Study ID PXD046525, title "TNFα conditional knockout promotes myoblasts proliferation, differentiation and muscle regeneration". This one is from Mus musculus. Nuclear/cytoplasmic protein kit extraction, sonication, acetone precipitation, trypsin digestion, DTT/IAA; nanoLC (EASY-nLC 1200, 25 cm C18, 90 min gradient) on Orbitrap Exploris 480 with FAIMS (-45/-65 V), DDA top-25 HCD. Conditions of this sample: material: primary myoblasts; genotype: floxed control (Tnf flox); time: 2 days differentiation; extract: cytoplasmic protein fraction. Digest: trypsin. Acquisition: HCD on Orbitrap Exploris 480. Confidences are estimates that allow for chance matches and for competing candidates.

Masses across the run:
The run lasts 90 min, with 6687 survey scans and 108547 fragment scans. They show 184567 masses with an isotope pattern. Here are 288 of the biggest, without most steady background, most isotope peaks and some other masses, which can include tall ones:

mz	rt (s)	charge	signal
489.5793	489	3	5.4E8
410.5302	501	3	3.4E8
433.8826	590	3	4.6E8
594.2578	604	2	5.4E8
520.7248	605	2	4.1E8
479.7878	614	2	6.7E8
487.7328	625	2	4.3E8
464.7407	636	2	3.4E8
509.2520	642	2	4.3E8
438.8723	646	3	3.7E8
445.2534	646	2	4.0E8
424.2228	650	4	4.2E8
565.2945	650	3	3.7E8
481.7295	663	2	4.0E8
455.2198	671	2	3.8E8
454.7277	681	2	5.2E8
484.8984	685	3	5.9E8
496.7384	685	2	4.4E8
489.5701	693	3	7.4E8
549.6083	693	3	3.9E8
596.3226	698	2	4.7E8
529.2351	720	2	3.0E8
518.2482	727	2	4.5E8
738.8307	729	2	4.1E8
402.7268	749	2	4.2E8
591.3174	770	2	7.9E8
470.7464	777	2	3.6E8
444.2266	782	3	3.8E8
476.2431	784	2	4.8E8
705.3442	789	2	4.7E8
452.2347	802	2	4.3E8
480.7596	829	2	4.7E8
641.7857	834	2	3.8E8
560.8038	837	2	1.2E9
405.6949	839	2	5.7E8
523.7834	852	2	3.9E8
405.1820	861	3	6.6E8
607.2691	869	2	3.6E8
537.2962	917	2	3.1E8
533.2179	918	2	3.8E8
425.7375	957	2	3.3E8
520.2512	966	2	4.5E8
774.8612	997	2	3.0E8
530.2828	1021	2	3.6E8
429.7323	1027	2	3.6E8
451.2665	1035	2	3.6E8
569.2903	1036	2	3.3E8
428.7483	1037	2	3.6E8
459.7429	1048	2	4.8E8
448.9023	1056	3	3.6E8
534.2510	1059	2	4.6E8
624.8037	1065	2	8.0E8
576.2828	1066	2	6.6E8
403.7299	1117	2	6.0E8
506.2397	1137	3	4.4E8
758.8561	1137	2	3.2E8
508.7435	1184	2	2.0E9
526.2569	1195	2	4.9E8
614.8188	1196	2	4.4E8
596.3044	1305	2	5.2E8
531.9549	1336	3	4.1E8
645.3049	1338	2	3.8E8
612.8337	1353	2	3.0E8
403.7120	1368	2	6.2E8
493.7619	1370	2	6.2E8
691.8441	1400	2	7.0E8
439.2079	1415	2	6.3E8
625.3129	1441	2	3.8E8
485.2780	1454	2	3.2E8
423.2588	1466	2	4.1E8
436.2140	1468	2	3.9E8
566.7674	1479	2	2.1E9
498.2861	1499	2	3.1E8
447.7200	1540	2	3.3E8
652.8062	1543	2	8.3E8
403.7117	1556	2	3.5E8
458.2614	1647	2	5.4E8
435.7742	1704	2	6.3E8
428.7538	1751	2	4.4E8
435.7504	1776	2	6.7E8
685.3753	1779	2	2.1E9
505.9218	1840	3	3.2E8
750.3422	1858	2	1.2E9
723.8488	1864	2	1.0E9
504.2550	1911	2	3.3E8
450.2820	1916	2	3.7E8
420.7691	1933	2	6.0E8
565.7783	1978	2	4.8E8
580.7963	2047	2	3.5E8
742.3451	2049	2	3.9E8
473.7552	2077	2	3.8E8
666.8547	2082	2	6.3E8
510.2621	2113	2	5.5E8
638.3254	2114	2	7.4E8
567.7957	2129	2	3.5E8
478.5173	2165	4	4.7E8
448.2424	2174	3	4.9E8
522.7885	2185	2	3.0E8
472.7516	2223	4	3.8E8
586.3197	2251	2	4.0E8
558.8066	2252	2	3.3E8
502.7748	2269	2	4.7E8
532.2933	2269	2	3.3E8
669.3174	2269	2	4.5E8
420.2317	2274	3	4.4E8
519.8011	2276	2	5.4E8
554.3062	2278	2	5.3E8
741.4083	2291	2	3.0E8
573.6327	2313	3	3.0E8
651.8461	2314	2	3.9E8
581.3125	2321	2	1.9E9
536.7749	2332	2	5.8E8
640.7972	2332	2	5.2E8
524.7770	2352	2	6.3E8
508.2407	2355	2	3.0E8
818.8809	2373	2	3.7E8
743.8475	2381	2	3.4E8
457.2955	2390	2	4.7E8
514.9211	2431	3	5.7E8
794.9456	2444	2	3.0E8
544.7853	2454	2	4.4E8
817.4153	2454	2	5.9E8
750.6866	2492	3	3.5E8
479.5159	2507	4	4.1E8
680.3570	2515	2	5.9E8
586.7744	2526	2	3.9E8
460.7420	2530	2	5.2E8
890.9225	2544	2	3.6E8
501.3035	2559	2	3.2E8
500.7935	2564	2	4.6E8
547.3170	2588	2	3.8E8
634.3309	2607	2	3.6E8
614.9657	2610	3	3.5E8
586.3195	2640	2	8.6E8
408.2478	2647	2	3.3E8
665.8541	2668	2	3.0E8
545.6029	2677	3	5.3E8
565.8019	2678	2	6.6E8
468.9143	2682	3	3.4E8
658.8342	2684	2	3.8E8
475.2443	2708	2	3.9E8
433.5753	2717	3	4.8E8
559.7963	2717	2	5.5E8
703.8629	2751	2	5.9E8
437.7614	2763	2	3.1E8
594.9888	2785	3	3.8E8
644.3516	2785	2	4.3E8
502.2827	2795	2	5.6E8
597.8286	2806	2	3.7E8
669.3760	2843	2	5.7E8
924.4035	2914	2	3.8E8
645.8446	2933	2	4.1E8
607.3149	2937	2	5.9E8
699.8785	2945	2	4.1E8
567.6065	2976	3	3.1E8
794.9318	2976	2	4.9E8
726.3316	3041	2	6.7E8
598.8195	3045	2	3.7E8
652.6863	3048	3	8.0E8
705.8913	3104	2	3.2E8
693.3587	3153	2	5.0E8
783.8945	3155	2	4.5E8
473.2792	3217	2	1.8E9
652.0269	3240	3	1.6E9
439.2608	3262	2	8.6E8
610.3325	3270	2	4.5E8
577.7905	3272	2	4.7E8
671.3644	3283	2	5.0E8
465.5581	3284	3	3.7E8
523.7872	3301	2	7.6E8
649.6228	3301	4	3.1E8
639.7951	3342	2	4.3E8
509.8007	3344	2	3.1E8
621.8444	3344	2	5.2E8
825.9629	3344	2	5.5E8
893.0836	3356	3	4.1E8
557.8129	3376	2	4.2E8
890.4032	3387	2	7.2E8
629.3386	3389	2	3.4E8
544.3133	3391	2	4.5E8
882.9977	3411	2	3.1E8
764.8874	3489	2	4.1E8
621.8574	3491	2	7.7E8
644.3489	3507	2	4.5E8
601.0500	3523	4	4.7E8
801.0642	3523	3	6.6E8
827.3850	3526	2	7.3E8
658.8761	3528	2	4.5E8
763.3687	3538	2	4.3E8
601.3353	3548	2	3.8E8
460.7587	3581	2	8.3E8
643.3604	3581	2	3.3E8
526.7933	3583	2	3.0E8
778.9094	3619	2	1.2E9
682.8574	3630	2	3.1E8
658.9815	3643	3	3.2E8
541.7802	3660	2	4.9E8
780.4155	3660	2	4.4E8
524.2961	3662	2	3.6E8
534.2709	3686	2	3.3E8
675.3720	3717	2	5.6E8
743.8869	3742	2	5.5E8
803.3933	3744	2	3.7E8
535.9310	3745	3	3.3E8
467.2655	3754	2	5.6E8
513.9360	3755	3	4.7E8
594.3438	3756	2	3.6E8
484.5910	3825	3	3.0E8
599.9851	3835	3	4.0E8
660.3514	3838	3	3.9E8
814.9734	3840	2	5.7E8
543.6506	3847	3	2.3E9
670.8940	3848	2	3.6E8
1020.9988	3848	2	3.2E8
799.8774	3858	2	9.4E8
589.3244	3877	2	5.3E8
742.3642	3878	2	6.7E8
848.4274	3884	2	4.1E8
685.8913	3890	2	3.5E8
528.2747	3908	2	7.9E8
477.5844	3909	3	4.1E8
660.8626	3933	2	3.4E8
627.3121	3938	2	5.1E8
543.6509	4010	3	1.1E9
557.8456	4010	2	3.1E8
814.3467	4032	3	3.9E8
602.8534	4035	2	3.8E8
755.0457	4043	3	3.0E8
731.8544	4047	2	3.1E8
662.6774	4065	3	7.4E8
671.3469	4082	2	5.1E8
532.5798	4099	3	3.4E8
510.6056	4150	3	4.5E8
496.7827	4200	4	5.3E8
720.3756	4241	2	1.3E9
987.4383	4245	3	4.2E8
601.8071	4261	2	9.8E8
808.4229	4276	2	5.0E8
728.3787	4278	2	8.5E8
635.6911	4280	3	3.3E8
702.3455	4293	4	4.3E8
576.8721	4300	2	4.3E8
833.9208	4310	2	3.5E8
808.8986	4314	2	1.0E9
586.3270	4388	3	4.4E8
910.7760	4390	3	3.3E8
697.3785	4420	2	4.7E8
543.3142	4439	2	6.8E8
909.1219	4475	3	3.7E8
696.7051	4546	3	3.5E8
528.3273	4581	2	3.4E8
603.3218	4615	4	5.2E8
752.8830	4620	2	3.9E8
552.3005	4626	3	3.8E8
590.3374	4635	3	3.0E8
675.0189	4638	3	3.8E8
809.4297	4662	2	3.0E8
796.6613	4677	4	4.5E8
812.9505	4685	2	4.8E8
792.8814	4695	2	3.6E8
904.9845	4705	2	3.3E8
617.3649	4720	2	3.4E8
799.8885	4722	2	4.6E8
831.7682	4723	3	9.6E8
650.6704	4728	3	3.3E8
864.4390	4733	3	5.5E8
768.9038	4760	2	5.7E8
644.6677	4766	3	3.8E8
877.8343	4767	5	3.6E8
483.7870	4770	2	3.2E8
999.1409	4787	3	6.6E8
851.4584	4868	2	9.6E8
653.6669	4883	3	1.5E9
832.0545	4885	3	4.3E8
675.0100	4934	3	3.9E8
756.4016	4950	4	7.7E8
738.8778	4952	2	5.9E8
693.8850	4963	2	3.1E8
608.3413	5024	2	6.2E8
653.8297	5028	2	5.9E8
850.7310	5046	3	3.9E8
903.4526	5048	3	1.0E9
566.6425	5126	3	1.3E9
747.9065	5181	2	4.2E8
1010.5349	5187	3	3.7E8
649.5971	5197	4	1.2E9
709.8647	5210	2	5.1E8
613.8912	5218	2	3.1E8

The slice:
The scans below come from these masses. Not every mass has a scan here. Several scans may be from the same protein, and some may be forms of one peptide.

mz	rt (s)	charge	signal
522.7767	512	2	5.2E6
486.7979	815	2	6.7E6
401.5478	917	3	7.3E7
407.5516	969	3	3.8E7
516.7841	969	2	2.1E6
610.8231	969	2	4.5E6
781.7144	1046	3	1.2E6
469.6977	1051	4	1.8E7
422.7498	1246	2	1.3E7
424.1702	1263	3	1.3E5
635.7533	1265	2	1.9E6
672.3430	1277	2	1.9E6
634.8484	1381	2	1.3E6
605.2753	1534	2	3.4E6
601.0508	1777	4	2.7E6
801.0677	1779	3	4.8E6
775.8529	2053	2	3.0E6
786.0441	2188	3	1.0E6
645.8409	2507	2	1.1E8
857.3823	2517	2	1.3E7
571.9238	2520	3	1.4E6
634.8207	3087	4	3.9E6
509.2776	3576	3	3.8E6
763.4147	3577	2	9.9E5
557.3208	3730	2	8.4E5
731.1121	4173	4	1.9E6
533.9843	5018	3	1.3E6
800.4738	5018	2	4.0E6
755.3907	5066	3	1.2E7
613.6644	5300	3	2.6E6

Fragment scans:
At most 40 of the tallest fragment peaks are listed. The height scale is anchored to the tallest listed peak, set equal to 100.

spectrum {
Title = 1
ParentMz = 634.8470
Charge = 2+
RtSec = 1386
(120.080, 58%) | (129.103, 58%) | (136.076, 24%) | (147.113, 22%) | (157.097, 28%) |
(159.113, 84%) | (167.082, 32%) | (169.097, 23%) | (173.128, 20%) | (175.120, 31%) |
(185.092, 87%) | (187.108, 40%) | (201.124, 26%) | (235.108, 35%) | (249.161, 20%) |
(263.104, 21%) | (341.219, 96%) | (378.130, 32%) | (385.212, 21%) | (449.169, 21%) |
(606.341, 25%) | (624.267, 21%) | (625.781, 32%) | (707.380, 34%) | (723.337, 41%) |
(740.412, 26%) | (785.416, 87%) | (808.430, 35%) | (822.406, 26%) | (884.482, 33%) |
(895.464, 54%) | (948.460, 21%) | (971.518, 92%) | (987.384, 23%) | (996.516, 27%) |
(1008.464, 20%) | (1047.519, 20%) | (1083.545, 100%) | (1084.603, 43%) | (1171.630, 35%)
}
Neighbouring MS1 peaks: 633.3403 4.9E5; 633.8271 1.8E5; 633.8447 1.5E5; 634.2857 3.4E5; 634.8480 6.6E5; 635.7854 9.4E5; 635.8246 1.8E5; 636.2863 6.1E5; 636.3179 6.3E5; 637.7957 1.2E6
Interpreted peaks: 147.113 y1 +K, 341.219 y3 +PP, 785.416 y7, 884.482 y8 +V, 971.518 y9 +S, 1084.603 y10 +I, 1171.630 y11 +S, 185.092 b2 +PS, 385.212 b4 +IS, 129.103 y1-H2O, 167.082 b2-H2O, 157.097 a2
Putative peptide: PSISVSTQQPPK (prob. 99%)

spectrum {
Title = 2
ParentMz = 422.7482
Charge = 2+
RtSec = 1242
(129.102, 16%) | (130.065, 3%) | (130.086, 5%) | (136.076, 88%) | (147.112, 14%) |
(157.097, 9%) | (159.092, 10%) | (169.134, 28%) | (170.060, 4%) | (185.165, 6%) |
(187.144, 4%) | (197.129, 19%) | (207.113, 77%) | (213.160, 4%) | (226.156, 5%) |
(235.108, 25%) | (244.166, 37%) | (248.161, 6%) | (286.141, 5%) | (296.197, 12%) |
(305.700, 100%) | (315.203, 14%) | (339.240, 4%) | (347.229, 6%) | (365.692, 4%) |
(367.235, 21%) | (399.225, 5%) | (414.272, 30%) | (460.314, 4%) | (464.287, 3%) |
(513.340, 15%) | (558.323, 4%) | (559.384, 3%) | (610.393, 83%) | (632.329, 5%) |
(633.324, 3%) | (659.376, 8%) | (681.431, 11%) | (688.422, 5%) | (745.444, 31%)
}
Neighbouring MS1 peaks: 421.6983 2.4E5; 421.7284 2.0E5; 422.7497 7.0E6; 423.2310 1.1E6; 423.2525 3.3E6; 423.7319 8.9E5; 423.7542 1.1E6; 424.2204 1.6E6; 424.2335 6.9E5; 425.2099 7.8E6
Interpreted peaks: 147.112 y1 +K, 244.166 y2 +P, 315.203 y3 +A, 414.272 y4 +V, 513.340 y5 +V, 610.393 y6 +P, 305.700 y6 2+, 681.431 y7 +A, 235.108 b2 +YA, 129.102 y1-H2O, 130.086 y1-NH3, 226.156 y2-H2O, 207.113 a2, 169.134 internal-PV-CO, 197.129 internal-PV, 296.197 internal-PVV, 367.235 internal-APVV, 464.287 internal-PVVAP, 136.076 imm(Y)
Putative peptide: YAPVVAPK (prob. 90%)

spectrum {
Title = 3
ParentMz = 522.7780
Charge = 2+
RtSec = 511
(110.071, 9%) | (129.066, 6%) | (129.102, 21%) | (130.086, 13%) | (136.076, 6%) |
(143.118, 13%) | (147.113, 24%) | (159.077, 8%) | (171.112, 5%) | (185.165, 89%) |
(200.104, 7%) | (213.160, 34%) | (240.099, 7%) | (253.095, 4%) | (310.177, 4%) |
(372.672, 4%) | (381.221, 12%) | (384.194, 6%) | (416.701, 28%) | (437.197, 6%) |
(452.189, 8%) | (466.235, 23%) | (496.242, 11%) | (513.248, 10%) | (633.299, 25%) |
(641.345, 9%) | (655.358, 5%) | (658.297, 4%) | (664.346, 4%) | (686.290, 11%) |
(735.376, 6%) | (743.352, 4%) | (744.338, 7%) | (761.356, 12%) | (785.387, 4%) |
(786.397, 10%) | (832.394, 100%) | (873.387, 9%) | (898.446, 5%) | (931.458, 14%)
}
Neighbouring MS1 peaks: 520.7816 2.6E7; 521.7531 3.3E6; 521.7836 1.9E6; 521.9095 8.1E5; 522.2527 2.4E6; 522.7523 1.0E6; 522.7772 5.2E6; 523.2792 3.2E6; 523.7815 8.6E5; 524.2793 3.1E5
Interpreted peaks: 147.113 y1 +K, 310.177 y2 +Y, 496.242 y4 +DA, 633.299 y5 +H, 761.356 y6 +Q, 832.394 y7 +A, 416.701 y7 2+, 931.458 y8 +V, 466.235 y8 2+, 213.160 b2 +LV, 664.346 b6, 735.376 b7 +A, 898.446 b8 +Y, 129.102 y1-H2O, 130.086 y1-NH3, 743.352 y6-H2O, 744.338 y6-NH3, 372.672 y6-NH3 2+, 185.165 a2, 143.118 internal-VA-CO, 171.112 internal-VA, 200.104 internal-AQ, 253.095 internal-HD, 452.189 internal-AQHD, 110.071 imm(H), 136.076 imm(Y)
Putative peptide: LVAQHDAYK (prob. 99%)

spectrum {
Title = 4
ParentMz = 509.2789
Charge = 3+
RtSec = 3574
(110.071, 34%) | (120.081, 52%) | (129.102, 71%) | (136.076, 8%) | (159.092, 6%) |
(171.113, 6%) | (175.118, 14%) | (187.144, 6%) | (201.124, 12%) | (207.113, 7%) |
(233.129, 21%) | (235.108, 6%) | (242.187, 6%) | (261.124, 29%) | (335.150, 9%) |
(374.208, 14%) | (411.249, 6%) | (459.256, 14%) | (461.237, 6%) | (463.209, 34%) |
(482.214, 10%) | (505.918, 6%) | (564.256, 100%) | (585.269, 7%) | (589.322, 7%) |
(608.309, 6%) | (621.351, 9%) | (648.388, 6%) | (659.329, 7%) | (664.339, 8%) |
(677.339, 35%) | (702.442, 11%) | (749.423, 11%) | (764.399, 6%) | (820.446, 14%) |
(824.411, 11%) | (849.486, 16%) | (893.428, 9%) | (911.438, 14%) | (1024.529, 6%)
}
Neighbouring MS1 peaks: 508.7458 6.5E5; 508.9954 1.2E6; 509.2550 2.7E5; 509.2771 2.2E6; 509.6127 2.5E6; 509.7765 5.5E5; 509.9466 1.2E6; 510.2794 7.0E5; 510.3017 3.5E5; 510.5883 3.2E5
Interpreted peaks: 175.118 y1 +R, 335.150 y2 +C(cam), 463.209 y3 +Q, 564.256 y4 +T, 677.339 y5 +L, 824.411 y6 +F, 911.438 y7 +S, 1024.529 y8 +I, 242.187 b2 +LK, 849.486 b7, 659.329 y5-H2O, 893.428 y7-H2O, 201.124 internal-IS, 207.113 internal-SF-CO, 233.129 internal-PY-CO, 235.108 internal-SF, 261.124 internal-PY, 374.208 internal-PYI, 461.237 internal-PYIS, 608.309 internal-PYISF, 120.081 imm(F), 136.076 imm(Y)
Putative peptide: LKPYISFLTQC(cam)R (prob. 99%)

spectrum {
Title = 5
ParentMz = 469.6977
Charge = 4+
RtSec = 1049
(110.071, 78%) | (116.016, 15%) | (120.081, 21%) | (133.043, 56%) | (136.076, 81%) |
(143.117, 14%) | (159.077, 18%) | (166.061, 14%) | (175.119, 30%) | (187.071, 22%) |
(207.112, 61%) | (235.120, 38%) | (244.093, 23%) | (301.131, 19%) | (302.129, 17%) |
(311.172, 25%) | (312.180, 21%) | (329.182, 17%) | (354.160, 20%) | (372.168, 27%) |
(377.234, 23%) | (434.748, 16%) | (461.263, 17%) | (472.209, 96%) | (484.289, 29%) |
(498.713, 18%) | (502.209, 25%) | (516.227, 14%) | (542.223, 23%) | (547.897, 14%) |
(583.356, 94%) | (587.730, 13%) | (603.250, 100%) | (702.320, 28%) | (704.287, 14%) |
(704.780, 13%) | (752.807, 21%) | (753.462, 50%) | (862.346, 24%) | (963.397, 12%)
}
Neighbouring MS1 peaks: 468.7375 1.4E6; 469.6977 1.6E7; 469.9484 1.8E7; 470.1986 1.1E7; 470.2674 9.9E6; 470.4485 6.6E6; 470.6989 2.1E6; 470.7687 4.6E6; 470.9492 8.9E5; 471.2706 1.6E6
Interpreted peaks: 175.119 y1 +R, 312.180 y2 +H, 472.209 y3 +C(cam), 603.250 y4 +M, 302.129 y4 2+, 702.320 y5 +V, 862.346 y6 +C(cam), 963.397 y7 +T, 704.287 y10 2+ +HC(cam)F, 752.807 y11 2+ +P, 502.209 y11 3+, 547.897 y12 3+ +H, 372.168 b3 +AYH, 587.730 b9 2+, 354.160 b3-H2O, 498.713 b8-H2O 2+, 207.112 a2, 235.120 internal-HP, 301.131 internal-YH, 542.223 internal-PHC(cam)F, 110.071 imm(H), 120.081 imm(F), 133.043 imm(C(cam)), 136.076 imm(Y)
Putative peptide: AYHPHC(cam)FTC(cam)VMC(cam)HR (prob. 99%)

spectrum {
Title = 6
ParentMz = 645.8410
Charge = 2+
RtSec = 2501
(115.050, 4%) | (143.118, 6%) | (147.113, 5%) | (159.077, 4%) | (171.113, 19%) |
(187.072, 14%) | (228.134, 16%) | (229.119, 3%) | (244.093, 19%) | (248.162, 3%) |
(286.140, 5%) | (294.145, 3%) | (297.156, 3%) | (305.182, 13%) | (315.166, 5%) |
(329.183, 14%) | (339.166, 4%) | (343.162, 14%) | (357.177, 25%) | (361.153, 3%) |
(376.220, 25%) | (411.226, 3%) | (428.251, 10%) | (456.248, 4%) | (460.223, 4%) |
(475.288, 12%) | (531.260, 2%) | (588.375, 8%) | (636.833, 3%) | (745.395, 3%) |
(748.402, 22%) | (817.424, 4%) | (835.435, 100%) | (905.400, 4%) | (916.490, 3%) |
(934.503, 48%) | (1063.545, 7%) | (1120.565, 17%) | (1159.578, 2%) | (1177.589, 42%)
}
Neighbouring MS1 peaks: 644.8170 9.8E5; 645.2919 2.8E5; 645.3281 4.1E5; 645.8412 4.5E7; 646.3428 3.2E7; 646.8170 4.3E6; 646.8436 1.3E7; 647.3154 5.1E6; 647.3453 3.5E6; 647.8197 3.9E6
Interpreted peaks: 147.113 y1 +K, 248.162 y2 +T, 305.182 y3 +G, 376.220 y4 +A, 475.288 y5 +V, 588.375 y6 +L, 748.402 y7 +C(cam), 835.435 y8 +S, 934.503 y9 +V, 1063.545 y10 +E, 1120.565 y11 +G, 1177.589 y12 +G, 171.113 b2 +LG, 228.134 b3 +G, 357.177 b4 +E, 456.248 b5 +V, 817.424 y8-H2O, 916.490 y9-H2O, 1159.578 y12-H2O, 339.166 b4-H2O, 143.118 a2, 329.183 a4, 428.251 a5, 636.833 precursor-H2O 2+, 115.050 internal-GG, 159.077 internal-GT, 187.072 internal-GE, 229.119 internal-EV, 244.093 internal-GGE, 286.140 internal-GEV, 343.162 internal-GGEV, 361.153 internal-SC(cam)L, 460.223 internal-VSC(cam)L
Putative peptide: LGGEVSC(cam)LVAGTK (prob. 99%)

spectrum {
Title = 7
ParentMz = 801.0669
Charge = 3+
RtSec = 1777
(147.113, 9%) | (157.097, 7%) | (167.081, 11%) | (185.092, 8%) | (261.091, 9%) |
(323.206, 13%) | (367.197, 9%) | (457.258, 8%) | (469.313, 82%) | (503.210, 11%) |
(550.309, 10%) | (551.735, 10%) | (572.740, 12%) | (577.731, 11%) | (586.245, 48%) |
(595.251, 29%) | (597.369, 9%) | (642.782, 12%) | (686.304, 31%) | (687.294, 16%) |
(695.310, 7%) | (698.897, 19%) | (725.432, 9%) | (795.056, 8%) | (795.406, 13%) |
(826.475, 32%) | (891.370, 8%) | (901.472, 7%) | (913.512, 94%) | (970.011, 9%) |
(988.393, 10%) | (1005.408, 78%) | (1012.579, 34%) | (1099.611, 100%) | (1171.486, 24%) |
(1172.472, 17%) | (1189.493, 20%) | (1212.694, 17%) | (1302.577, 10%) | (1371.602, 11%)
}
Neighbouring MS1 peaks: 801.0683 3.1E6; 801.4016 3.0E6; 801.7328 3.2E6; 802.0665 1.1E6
Interpreted peaks: 147.113 y1 +K, 469.313 y4 +PPK, 597.369 y5 +Q, 725.432 y6 +Q, 826.475 y7 +T, 913.512 y8 +S, 457.258 y8 2+, 1012.579 y9 +V, 1099.611 y10 +S, 550.309 y10 2+, 1212.694 y11 +I, 698.897 y13 2+ +PS, 901.472 y17 2+, 970.011 y18 2+ +H, 261.091 b2 +ME, 891.370 b8, 1005.408 b9 +N, 503.210 b9 2+, 551.735 b10 2+ +P, 1189.493 b11 +S, 595.251 b11 2+, 1302.577 b12 +I, 695.310 b13 2+ +S, 988.393 b9-NH3, 1171.486 b11-H2O, 1172.472 b11-NH3, 586.245 b11-H2O 2+, 642.782 b12-H2O 2+, 1371.602 b13-H2O, 686.304 b13-H2O 2+, 795.056 precursor-H2O 3+, 157.097 internal-PS-CO, 167.081 internal-PS-H2O, 185.092 internal-PS, 323.206 internal-PPK
Putative peptide: METTHSFGNPSISVSTQQPPKK (prob. 99%)

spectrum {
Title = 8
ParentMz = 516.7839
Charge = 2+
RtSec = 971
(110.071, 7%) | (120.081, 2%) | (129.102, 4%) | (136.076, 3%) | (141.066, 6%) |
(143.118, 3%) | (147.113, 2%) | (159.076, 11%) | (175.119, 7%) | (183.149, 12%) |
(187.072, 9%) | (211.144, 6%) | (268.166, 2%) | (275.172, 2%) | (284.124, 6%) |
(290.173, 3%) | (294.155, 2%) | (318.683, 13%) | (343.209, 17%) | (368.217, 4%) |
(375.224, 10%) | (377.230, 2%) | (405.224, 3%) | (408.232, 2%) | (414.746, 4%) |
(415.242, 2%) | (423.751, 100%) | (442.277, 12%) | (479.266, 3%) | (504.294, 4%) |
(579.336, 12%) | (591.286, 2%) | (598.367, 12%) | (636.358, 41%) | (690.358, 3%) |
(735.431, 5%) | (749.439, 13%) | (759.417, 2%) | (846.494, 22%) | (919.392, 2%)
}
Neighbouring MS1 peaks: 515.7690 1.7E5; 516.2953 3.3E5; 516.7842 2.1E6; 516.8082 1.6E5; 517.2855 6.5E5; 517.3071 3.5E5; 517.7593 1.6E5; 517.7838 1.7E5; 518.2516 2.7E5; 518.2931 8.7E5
Interpreted peaks: 175.119 y1 +R, 343.209 y3 +PA, 442.277 y4 +V, 579.336 y5 +H, 290.173 y5 2+, 636.358 y6 +G, 318.683 y6 2+, 749.439 y7 +L, 375.224 y7 2+, 846.494 y8 +P, 423.751 y8 2+, 187.072 b2 +GE, 284.124 b3 +P, 591.286 b6 +LGH, 690.358 b7 +V, 415.242 y8-NH3 2+, 479.266 y9-H2O 2+, 159.076 a2, 183.149 internal-PL-CO, 211.144 internal-PL, 268.166 internal-PLG, 294.155 internal-GHV, 405.224 internal-PLGH, 504.294 internal-PLGHV, 110.071 imm(H)
Putative peptide: GEPLGHVPAR (prob. 99%)

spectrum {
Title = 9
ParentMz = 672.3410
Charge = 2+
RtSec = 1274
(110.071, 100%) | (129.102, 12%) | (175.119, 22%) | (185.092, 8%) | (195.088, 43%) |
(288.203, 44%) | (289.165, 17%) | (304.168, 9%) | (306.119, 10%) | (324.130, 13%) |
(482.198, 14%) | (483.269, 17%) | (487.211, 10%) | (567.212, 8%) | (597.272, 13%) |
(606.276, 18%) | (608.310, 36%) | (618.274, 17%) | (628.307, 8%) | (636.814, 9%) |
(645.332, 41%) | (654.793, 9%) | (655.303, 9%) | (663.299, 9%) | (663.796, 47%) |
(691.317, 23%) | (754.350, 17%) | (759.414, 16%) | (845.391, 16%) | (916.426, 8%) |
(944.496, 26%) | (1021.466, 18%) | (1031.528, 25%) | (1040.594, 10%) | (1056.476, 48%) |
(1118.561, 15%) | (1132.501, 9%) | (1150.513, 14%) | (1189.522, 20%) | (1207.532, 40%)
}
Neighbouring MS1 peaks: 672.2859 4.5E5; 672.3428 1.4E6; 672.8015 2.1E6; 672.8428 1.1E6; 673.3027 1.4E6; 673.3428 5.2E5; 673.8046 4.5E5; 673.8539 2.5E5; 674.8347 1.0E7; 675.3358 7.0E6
Interpreted peaks: 175.119 y1 +R, 483.269 y5, 759.414 y7 +IY, 944.496 y9 +GQ, 1031.528 y10 +S, 1118.561 y11 +S, 608.310 y12 2+ +P, 628.307 y13-NH3 2+
Putative peptide: AGPSSGQIYGPGPR (prob. 99%)

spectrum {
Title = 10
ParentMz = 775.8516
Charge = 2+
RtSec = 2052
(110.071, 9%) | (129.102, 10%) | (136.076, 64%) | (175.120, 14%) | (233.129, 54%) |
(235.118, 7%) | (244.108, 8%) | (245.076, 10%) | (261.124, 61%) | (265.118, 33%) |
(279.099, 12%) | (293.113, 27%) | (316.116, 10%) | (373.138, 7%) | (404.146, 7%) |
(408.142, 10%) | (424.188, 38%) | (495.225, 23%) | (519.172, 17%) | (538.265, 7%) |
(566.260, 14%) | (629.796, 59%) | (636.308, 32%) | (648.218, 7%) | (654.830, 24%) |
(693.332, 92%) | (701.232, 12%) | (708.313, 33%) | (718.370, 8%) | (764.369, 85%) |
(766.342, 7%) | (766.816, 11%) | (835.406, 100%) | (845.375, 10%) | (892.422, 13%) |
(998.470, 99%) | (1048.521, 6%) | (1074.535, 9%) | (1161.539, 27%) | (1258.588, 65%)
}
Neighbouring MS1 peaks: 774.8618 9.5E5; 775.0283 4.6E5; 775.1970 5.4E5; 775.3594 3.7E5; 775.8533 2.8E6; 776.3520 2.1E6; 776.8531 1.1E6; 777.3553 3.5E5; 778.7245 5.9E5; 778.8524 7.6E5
Interpreted peaks: 175.120 y1 +R, 636.308 y6, 693.332 y7 +G, 764.369 y8 +A, 835.406 y9 +A, 998.470 y10 +Y, 1161.539 y11 +Y, 1258.588 y12 +P, 629.796 y12 2+, 293.113 b2 +YE, 265.118 a2, 233.129 internal-PY-CO, 261.124 internal-PY, 424.188 internal-PYY, 495.225 internal-PYYA, 566.260 internal-PYYAA, 136.076 imm(Y)
Putative peptide: YEPYYAAGPSYGGR (prob. 99%)

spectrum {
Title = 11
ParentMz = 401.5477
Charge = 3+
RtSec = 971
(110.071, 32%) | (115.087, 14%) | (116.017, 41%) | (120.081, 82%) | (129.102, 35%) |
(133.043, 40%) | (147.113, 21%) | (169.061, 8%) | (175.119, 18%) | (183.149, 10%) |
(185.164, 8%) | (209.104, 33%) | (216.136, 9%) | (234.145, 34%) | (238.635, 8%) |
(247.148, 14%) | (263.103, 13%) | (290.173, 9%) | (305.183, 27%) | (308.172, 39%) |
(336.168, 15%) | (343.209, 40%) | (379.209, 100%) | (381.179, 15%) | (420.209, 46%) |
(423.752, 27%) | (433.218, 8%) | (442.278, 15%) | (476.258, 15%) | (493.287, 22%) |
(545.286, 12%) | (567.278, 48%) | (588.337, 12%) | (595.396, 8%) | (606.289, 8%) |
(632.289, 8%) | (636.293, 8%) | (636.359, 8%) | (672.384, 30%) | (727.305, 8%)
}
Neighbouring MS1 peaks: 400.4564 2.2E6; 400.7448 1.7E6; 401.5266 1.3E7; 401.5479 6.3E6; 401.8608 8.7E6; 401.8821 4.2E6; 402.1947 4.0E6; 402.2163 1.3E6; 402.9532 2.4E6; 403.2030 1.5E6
Interpreted peaks: 175.119 y1 +R, 343.209 y3 +PA, 442.278 y4 +V, 290.173 y5 2+ +H, 636.359 y6 +G, 423.752 y8 2+ +PL, 567.278 b6, 381.179 b8 2+ +GH, 606.289 b7-H2O, 308.172 internal-LGH, 110.071 imm(H)
Putative peptide: ST(-h2o)GEPLGHVPAR (prob. 50%) / S(-h2o)TGEPLGHVPAR (prob. 25%) / STGE(-h2o)PLGHVPAR (prob. 15%)
Same sequence; the site is what is uncertain.

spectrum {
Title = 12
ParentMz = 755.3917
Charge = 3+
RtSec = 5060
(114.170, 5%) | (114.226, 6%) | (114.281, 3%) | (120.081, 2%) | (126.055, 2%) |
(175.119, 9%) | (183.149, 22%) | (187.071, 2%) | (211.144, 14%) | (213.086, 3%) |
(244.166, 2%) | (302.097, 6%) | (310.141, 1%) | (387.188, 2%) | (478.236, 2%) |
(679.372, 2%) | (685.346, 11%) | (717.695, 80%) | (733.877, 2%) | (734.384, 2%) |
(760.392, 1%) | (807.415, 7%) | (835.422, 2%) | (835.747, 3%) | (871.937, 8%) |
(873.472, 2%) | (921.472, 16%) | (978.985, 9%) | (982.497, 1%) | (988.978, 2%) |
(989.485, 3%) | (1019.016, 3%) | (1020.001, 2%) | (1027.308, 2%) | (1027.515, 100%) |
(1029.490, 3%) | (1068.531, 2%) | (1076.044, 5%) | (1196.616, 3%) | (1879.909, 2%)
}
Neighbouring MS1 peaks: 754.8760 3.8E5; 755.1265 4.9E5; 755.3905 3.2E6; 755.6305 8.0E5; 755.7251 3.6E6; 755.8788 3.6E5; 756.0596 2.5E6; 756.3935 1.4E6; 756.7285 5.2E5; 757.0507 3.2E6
Interpreted peaks: 175.119 y1 +R, 679.372 y5, 1196.616 y9, 733.877 y11 2+ +NR, 807.415 y12 2+ +F, 871.937 y13 2+ +E, 921.472 y14 2+ +V, 978.985 y15 2+ +D, 1027.515 y16 2+ +P, 685.346 y16 3+, 1076.044 y17 2+ +P, 717.695 y17 3+, 211.144 b2 +LP, 183.149 a2, 213.086 internal-PD, 310.141 internal-PPD, 120.081 imm(F), 734.384 y11 2+ isotope
Putative peptide: LPPDVEFNRPFLC(cam)ILYDR (prob. 99%)

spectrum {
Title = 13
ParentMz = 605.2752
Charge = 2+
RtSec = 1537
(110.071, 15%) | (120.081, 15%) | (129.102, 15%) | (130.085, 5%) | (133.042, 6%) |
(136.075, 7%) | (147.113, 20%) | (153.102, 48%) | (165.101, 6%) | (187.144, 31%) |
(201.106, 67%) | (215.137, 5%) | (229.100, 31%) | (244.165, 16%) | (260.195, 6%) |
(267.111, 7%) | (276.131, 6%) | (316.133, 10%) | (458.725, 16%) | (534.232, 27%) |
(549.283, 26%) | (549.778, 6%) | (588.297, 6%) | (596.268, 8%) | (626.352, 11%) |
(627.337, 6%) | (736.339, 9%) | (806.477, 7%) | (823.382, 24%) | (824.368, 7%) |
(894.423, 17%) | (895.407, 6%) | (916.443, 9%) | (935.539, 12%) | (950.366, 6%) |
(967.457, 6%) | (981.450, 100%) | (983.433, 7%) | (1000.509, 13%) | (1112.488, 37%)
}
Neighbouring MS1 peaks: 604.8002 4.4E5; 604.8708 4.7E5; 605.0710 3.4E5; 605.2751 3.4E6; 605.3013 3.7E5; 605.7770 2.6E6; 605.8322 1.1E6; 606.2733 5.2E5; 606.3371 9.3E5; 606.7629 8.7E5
Interpreted peaks: 147.113 y1 +K, 260.195 y2 +I, 736.339 y6, 823.382 y7 +S, 894.423 y8 +A, 981.450 y9 +S, 1112.488 y10 +M, 229.100 b2 +PM, 316.133 b3 +S, 950.366 b9, 129.102 y1-H2O, 130.085 y1-NH3, 201.106 a2, 596.268 precursor-H2O 2+, 133.042 imm(C(cam))
Putative peptide: PMSASMC(cam)NAIK (prob. 99%)

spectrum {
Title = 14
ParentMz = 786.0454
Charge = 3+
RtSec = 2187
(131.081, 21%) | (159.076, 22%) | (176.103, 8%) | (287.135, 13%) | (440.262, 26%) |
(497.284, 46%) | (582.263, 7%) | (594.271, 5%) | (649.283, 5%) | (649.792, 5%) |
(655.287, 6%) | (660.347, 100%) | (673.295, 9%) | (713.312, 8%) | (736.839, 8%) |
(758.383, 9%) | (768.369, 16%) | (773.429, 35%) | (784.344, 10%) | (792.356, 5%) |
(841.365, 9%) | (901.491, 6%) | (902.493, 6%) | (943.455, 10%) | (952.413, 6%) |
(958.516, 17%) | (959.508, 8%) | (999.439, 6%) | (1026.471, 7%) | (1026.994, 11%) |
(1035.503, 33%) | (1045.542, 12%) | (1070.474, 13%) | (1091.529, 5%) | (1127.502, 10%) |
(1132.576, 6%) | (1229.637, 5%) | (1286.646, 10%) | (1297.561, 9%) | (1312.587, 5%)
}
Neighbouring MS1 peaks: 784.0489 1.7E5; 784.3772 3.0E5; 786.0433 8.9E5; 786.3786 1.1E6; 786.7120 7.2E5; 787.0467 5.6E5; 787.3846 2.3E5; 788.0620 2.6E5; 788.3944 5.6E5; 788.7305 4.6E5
Interpreted peaks: 440.262 y4, 497.284 y5 +G, 660.347 y6 +Y, 773.429 y7 +I, 901.491 y8 +Q, 958.516 y9 +G, 1045.542 y10 +S, 1132.576 y11 +S, 1229.637 y12 +P, 1286.646 y13 +G, 943.455 y18 2+, 1035.503 y20 2+ +PS, 159.076 b2 +SA, 287.135 b3 +Q, 999.439 b9, 1070.474 b10 +A, 1127.502 b11 +G, 792.356 b16 2+, 1026.994 y20-NH3 2+, 131.081 a2, 713.312 internal-PSPHYM, 902.493 y8 isotope
Putative peptide: SAQPSPHYMAGPSSGQIYGPGPR(me) (prob. 85%) / other (prob. 15%)

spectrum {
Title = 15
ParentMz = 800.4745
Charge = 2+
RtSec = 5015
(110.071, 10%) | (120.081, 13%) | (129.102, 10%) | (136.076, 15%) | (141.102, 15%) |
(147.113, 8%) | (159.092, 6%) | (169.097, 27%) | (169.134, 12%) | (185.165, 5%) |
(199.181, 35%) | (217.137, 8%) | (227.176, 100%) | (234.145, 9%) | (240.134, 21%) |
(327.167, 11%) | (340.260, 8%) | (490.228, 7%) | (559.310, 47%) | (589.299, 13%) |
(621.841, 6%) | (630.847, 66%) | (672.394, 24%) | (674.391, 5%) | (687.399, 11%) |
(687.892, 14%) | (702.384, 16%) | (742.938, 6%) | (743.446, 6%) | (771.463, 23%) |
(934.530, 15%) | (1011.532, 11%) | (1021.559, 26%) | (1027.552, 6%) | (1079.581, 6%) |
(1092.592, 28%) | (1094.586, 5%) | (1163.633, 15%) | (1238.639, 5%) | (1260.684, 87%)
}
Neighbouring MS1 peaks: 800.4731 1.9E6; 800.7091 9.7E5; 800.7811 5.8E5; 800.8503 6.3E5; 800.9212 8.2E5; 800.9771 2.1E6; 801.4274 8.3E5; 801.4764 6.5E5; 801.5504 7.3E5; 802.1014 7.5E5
Interpreted peaks: 147.113 y1 +K, 234.145 y2 +S, 559.310 y5 +PEV, 672.394 y6 +L, 771.463 y7 +V, 934.530 y8 +Y, 1021.559 y9 +S, 1092.592 y10 +A, 1163.633 y11 +A, 1260.684 y12 +P, 630.847 y12 2+, 227.176 b2 +LL, 340.260 b3 +I, 129.102 y1-H2O, 621.841 y12-H2O 2+, 199.181 a2, 141.102 internal-PA-CO, 169.097 internal-PA, 240.134 internal-PAA, 327.167 internal-PAAS, 490.228 internal-PAASY, 589.299 internal-PAASYV, 136.076 imm(Y)
Putative peptide: LLIPAASYVLPEVSK (prob. 99%)

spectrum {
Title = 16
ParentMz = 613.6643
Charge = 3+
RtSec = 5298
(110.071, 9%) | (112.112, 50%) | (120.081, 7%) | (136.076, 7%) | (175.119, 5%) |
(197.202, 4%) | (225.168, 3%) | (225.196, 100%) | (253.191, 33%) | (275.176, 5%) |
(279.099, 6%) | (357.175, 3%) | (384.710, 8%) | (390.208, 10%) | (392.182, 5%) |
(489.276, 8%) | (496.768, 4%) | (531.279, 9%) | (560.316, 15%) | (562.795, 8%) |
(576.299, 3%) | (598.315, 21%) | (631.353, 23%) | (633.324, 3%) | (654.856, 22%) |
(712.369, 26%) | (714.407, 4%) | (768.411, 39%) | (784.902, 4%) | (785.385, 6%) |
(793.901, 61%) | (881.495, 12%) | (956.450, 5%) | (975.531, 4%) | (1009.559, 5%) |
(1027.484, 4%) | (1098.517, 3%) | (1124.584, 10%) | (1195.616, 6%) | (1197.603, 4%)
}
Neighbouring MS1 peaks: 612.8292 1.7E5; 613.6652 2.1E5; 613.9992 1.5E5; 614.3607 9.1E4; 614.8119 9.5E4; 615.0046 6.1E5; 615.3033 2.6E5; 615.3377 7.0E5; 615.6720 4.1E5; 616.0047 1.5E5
Interpreted peaks: 175.119 y1 +R, 390.208 y4 +GAS, 489.276 y5 +V, 560.316 y6 +A, 631.353 y7 +A, 768.411 y8 +H, 384.710 y8 2+, 881.495 y9 +L, 1009.559 y10 +Q, 1124.584 y11 +D, 562.795 y11 2+, 1195.616 y12 +A, 598.315 y12 2+, 654.856 y13 2+ +L, 712.369 y14 2+ +D, 793.901 y15 2+ +Y, 253.191 b2 +(+26)-LL, 531.279 b4 +YD, 496.768 y10-NH3 2+, 784.902 y15-H2O 2+, 785.385 y15-NH3 2+, 112.112 a1, 225.196 a2, 279.099 internal-YD, 357.175 internal-DQL, 392.182 internal-LYD, 110.071 imm(H), 136.076 imm(Y)
Putative peptide: (+26)-LLYDLADQLHAAVGASR (prob. 75%) / other (prob. 25%)

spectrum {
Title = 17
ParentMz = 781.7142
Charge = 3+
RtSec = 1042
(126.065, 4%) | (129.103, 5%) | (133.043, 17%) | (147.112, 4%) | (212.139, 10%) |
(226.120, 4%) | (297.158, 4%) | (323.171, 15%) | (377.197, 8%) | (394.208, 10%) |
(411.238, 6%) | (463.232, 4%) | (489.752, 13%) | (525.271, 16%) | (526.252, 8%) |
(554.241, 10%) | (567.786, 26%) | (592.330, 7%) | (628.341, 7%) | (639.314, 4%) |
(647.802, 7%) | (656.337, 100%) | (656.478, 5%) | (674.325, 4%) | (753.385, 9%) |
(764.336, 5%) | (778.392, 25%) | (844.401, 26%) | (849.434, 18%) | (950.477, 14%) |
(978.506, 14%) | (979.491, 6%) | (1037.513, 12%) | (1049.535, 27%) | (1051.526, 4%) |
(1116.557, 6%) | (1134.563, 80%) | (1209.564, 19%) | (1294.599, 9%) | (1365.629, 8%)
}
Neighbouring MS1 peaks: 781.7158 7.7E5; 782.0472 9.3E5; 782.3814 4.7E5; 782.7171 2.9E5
Interpreted peaks: 147.112 y1 +K, 592.330 y6, 778.392 y8 +GE, 849.434 y9 +A, 950.477 y10 +T, 1037.513 y11 +S, 1134.563 y12 +P, 567.786 y12 2+, 1294.599 y13 +C(cam), 647.802 y13 2+, 1365.629 y14 +A, 844.401 y17 2+ +PPQ, 656.337 b7, 753.385 b8 +P, 377.197 b8 2+, 978.506 b10 +PQ, 489.752 b10 2+, 1049.535 b11 +A, 525.271 b11 2+, 1209.564 b12 +C(cam), 129.103 y1-H2O, 1116.557 y12-H2O, 297.158 b3-H2O, 639.314 b7-NH3, 628.341 a7, 226.120 internal-PQ, 323.171 internal-PPQ, 394.208 internal-PPQA, 554.241 internal-PPQAC(cam), 133.043 imm(C(cam))
Putative peptide: KGEQGGVPPQAC(cam)PSTAGETTSGVK (prob. 90%)

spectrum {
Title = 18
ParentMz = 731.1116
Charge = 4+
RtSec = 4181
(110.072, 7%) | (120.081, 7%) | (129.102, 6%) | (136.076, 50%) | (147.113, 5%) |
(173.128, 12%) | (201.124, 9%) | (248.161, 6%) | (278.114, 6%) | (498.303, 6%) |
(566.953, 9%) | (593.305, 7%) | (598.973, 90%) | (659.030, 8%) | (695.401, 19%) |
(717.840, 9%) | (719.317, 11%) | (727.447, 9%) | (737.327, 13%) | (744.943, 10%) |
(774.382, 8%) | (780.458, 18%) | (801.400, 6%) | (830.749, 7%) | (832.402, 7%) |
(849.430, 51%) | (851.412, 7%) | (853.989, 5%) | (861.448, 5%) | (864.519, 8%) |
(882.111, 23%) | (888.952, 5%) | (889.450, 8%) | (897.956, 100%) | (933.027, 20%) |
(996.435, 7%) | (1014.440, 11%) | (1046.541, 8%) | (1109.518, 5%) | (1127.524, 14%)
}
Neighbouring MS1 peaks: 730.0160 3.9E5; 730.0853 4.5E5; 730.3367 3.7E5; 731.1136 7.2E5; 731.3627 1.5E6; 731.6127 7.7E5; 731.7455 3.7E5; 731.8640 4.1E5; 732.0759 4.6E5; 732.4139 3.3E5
Interpreted peaks: 147.113 y1 +K, 248.161 y2 +T, 498.303 y4 +HL, 849.430 y14 2+, 897.956 y15 2+ +P, 598.973 y15 3+, 1046.541 y18 2+ +PSI, 830.749 y22 3+, 882.111 y24 3+ +PG, 278.114 b3 +GGY, 1014.440 b11, 1127.524 b12 +I, 129.102 y1-H2O, 888.952 y15-H2O 2+, 889.450 y15-NH3 2+, 996.435 b11-H2O, 1109.518 b12-H2O, 173.128 internal-SI-CO, 201.124 internal-SI, 110.072 imm(H), 120.081 imm(F), 136.076 imm(Y)
Putative peptide: GGYPGPM(ox)GPPSIPPSFRPEDELEHLTK (prob. 90%)

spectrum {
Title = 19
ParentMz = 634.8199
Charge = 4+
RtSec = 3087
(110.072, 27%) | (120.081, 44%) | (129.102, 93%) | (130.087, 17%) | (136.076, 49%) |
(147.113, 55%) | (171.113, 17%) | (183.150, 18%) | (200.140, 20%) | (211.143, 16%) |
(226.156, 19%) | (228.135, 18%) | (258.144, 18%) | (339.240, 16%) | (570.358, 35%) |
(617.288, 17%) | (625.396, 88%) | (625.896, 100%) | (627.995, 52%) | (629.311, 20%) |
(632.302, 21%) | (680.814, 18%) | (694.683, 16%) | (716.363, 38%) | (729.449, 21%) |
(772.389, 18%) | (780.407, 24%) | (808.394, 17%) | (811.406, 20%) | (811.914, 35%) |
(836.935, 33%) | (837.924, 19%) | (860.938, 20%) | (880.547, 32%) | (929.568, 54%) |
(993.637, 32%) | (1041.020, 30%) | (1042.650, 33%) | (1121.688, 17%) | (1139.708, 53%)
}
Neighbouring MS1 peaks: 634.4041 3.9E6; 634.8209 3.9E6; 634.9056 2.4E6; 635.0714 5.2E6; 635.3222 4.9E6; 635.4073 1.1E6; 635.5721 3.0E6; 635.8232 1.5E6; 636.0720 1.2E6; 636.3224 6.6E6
Relative to scan 6, this peptide measures about 1245.58 Da heavier. Shared peaks include scan 6's b2, b3 and y1.
Interpreted peaks: 147.113 y1 +K, 811.406 y14 2+, 860.938 y15 2+ +V, 1041.020 y18 2+ +SC(cam)L, 808.394 y22 3+, 171.113 b2 +LG, 228.135 b3 +G, 129.102 y1-H2O, 130.087 y1-NH3, 200.140 a3, 811.914 y14 2+ isotope
Putative peptide: LGGEVSC(cam)LVAGTKC(cam)DKVVQDLC(cam)K (prob. 90%)
Looks chimeric with: KPITVVEILQK, charge 2, m/z 634.40; its peaks: 226.156 b2, 339.240 b3, 729.449 y6, 880.547 b8, 929.568 y8, 993.637 b9, 1042.650 y9, 1121.688 b10, 1139.708 y10

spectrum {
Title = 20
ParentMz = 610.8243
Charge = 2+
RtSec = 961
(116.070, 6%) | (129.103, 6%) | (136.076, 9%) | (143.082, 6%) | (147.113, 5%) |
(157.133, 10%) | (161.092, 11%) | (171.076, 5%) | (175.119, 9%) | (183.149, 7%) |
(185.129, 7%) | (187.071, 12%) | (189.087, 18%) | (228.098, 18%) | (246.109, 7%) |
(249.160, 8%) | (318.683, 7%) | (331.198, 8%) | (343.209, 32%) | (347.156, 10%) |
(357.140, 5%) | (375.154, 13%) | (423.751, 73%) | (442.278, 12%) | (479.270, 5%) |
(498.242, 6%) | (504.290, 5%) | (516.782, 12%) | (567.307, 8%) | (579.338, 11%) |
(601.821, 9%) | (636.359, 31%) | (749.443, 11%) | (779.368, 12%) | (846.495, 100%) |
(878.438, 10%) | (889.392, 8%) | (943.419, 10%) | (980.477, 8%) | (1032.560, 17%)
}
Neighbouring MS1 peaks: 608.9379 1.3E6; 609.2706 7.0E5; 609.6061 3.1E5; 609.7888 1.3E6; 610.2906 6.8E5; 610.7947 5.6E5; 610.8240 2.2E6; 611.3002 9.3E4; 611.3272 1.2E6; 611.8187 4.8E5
Compared with scan 8, this peptide measures about 188.08 Da heavier. The two peak together, so the shorter may have broken off the longer in the ion source. Recurring here: that scan's y3, y4, y5, y6, y6 2+, y7, y8 and y8 2+. Shifted by that mass: that scan's b2 to 375.154 (b4 here), b6 to 779.368 (b8 here), b7 to 878.438 (b9 here).
Interpreted peaks: 175.119 y1 +R, 343.209 y3 +PA, 442.278 y4 +V, 579.338 y5 +H, 636.359 y6 +G, 318.683 y6 2+, 749.443 y7 +L, 846.495 y8 +P, 423.751 y8 2+, 1032.560 y10 +GE, 516.782 y10 2+, 567.307 y11 2+ +T, 189.087 b2 +ST, 246.109 b3 +G, 375.154 b4 +E, 779.368 b8, 878.438 b9 +V, 479.270 y9-H2O 2+, 171.076 b2-H2O, 228.098 b3-H2O, 357.140 b4-H2O, 161.092 a2, 347.156 a4, 601.821 precursor-H2O 2+, 187.071 internal-GE, 504.290 internal-PLGHV
Putative peptide: STGEPLGHVPAR (prob. 99%)

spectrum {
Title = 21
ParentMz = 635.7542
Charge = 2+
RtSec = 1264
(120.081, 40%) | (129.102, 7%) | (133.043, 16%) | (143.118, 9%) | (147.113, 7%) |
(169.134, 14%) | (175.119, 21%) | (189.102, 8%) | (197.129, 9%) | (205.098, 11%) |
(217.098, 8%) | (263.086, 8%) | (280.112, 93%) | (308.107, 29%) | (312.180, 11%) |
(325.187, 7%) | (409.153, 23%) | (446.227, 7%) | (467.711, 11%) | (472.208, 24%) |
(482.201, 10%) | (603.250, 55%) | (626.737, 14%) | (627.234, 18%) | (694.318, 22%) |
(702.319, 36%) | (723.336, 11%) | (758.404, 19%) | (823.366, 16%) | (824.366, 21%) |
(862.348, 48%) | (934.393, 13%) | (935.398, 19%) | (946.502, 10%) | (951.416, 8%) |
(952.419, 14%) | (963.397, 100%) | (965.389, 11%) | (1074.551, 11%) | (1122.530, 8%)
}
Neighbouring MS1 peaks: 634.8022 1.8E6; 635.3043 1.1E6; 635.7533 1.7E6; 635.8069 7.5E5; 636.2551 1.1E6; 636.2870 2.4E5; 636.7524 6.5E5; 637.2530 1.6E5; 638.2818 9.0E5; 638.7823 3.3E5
Against scan 5, this peptide measures about 605.27 Da lighter. Recurring here: that scan's y1, y2, y3, y4, y5, y6 and y7.
Interpreted peaks: 175.119 y1 +R, 312.180 y2 +H, 472.208 y3 +C(cam), 603.250 y4 +M, 702.319 y5 +V, 862.348 y6 +C(cam), 963.397 y7 +T, 482.201 y7 2+, 308.107 b2 +C(cam)F, 409.153 b3 +T, 133.043 a1, 280.112 a2, 627.234 precursor-NH3 2+, 120.081 imm(F)
Putative peptide: C(cam)FTC(cam)VMC(cam)HR (prob. 99%)

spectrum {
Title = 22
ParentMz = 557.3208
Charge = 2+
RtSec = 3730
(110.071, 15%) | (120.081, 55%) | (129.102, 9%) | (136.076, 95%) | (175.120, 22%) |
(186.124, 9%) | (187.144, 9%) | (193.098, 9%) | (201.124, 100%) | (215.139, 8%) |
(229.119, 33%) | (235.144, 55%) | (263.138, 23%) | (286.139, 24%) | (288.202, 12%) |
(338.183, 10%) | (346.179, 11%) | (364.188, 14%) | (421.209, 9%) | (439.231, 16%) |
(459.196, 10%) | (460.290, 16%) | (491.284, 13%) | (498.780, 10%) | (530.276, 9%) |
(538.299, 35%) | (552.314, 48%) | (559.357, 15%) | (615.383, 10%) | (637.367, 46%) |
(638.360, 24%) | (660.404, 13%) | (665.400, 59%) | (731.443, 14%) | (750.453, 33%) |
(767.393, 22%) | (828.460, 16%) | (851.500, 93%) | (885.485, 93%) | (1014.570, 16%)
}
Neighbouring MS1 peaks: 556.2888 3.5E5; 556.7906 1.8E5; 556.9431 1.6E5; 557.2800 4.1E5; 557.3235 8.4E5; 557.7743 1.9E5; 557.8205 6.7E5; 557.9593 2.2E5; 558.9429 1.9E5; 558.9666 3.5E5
Interpreted peaks: 175.120 y1 +R, 338.183 y2 +Y, 538.299 y4 +SL, 637.367 y5 +V, 750.453 y6 +L, 851.500 y7 +T, 1014.570 y8 +Y, 263.138 b2 +VY, 364.188 b3 +T, 498.780 y8-H2O 2+, 346.179 b3-H2O, 235.144 a2, 187.144 internal-TL-CO, 201.124 internal-SL, 215.139 internal-TL, 136.076 imm(Y)
Putative peptide: VYTLVSLYR (prob. 99%)

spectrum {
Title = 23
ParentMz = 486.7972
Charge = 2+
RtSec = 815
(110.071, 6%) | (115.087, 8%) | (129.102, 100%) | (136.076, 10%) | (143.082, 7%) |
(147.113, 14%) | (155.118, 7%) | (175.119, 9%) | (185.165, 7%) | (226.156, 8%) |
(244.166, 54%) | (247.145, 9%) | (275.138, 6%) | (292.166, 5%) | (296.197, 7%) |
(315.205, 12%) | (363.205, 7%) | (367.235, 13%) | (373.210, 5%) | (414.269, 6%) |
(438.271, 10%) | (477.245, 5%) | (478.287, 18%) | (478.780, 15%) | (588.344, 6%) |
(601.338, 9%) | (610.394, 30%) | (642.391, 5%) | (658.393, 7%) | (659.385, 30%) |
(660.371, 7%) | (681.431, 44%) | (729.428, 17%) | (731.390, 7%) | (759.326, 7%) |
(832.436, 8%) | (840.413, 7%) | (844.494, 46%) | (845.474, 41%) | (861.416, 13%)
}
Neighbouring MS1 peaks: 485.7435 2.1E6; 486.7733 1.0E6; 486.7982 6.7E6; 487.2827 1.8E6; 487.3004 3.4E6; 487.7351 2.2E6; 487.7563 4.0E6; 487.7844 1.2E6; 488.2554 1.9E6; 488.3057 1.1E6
Relative to scan 2, the neutral mass is about 128.10 Da heavier. Shared peaks include scan 2's y1, y2, y3, y4, y6 and y7. Shifted by that mass: that scan's b2 to 363.205 (b3 here).
Interpreted peaks: 147.113 y1 +K, 244.166 y2 +P, 315.205 y3 +A, 414.269 y4 +V, 610.394 y6 +PV, 681.431 y7 +A, 844.494 y8 +Y, 292.166 b2 +KY, 363.205 b3 +A, 658.393 b6 +PVV, 729.428 b7 +A, 129.102 y1-H2O, 226.156 y2-H2O, 275.138 b2-NH3, 478.287 precursor-NH3 2+, 296.197 internal-PVV, 367.235 internal-APVV, 136.076 imm(Y)
Putative peptide: KYAPVVAPK (prob. 99%)

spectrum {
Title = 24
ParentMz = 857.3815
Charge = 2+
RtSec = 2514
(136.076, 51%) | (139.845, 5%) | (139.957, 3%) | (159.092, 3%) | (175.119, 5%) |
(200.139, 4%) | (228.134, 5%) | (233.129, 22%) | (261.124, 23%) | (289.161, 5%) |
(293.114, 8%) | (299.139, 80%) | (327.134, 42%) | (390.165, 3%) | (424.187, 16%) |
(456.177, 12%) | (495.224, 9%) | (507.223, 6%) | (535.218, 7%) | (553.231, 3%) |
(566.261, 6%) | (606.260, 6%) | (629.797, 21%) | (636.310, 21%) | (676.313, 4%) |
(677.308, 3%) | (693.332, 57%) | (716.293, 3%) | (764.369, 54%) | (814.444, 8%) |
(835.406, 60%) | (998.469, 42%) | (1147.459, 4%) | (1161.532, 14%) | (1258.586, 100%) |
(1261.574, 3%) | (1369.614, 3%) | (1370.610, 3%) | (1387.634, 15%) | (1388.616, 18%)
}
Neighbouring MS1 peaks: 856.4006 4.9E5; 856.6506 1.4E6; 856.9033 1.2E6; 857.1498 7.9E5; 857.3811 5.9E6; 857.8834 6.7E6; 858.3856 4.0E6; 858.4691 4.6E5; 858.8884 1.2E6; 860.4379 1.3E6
Relative to scan 10, this peptide measures about 163.06 Da heavier. The peaks in common include scan 10's y6, y7, y8, y9, y10, y11, y12 and y12 2+. Shifted by that mass: that scan's b2 to 456.177 (b3 here).
Interpreted peaks: 175.119 y1 +R, 289.161 y3 +GG, 636.310 y6 +PSY, 693.332 y7 +G, 764.369 y8 +A, 835.406 y9 +A, 998.469 y10 +Y, 1161.532 y11 +Y, 1258.586 y12 +P, 629.797 y12 2+, 1387.634 y13 +E, 327.134 b2 +YY, 456.177 b3 +E, 553.231 b4 +P, 716.293 b5 +Y, 1369.614 y13-H2O, 1370.610 y13-NH3, 535.218 b4-H2O, 299.139 a2, 233.129 internal-PY-CO, 261.124 internal-PY, 293.114 internal-YE, 390.165 internal-YEP, 424.187 internal-PYY, 495.224 internal-PYYA, 566.261 internal-PYYAA, 136.076 imm(Y)
Putative peptide: YYEPYYAAGPSYGGR (prob. 99%)

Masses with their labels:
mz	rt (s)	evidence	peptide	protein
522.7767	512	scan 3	LVAQHDAYK	Etfa
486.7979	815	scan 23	KYAPVVAPK	Lpp
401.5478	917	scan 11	ST(-h2o)GEPLGHVPAR (site uncertain)	Lpp
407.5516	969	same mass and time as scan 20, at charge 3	STGEPLGHVPAR	Lpp
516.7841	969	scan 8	GEPLGHVPAR	Lpp
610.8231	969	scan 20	STGEPLGHVPAR	Lpp
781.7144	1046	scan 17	KGEQGGVPPQAC(cam)PSTAGETTSGVK	Eif2b4
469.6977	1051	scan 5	AYHPHC(cam)FTC(cam)VMC(cam)HR	Lpp
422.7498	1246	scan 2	YAPVVAPK	Lpp
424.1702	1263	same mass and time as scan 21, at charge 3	C(cam)FTC(cam)VMC(cam)HR	Lpp
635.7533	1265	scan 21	C(cam)FTC(cam)VMC(cam)HR	Lpp
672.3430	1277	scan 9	AGPSSGQIYGPGPR	Lpp
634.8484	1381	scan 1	PSISVSTQQPPK	Lpp
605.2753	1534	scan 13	PMSASMC(cam)NAIK	Eif2b4
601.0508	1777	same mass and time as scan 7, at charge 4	METTHSFGNPSISVSTQQPPKK	Lpp
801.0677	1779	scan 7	METTHSFGNPSISVSTQQPPKK	Lpp
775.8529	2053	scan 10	YEPYYAAGPSYGGR	Lpp
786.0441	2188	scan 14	SAQPSPHYMAGPSSGQIYGPGPR(me)	Lpp
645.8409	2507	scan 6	LGGEVSC(cam)LVAGTK	Etfa
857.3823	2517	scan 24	YYEPYYAAGPSYGGR	Lpp
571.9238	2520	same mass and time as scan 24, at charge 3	YYEPYYAAGPSYGGR	Lpp
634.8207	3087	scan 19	LGGEVSC(cam)LVAGTKC(cam)DKVVQDLC(cam)K	Etfa
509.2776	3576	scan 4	LKPYISFLTQC(cam)R	Eif2b4
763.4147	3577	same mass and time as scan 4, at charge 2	LKPYISFLTQC(cam)R	Eif2b4
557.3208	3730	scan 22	VYTLVSLYR	Diablo
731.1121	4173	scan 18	GGYPGPM(ox)GPPSIPPSFRPEDELEHLTK	Lpp
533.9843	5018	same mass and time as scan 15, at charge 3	LLIPAASYVLPEVSK	Eif2b4
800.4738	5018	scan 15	LLIPAASYVLPEVSK	Eif2b4
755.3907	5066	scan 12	LPPDVEFNRPFLC(cam)ILYDR	SERPINA1 of Bos taurus, a contaminant
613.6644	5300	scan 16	(+26)-LLYDLADQLHAAVGASR (uncertain)	Etfa, if the peptide is right

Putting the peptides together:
- Scans 1, 2, 5, 7, 8, 9, 10, 11, 14, 18, 20, 21, 23 and 24: 13 peptides of Lipoma-preferred partner homolog (Lpp, Q8BFW7). These scans cover residues 11-52, 228-250, 297-311, 373-399 and 495-508 of its 613 residues.
- Scans 3, 6 and 19: 3 peptides of Electron transfer flavoprotein subunit alpha, mitochondrial (Etfa, Q99LC5). These scans cover residues 47-69 and 77-85 of its 333 residues. Scan 16 may belong here too.
- Scans 4, 13, 15 and 17: 4 peptides of Translation initiation factor eIF2B subunit delta (Eif2b4, Q61749). These scans cover residues 119-142, 257-279 and 387-401 of its 524 residues.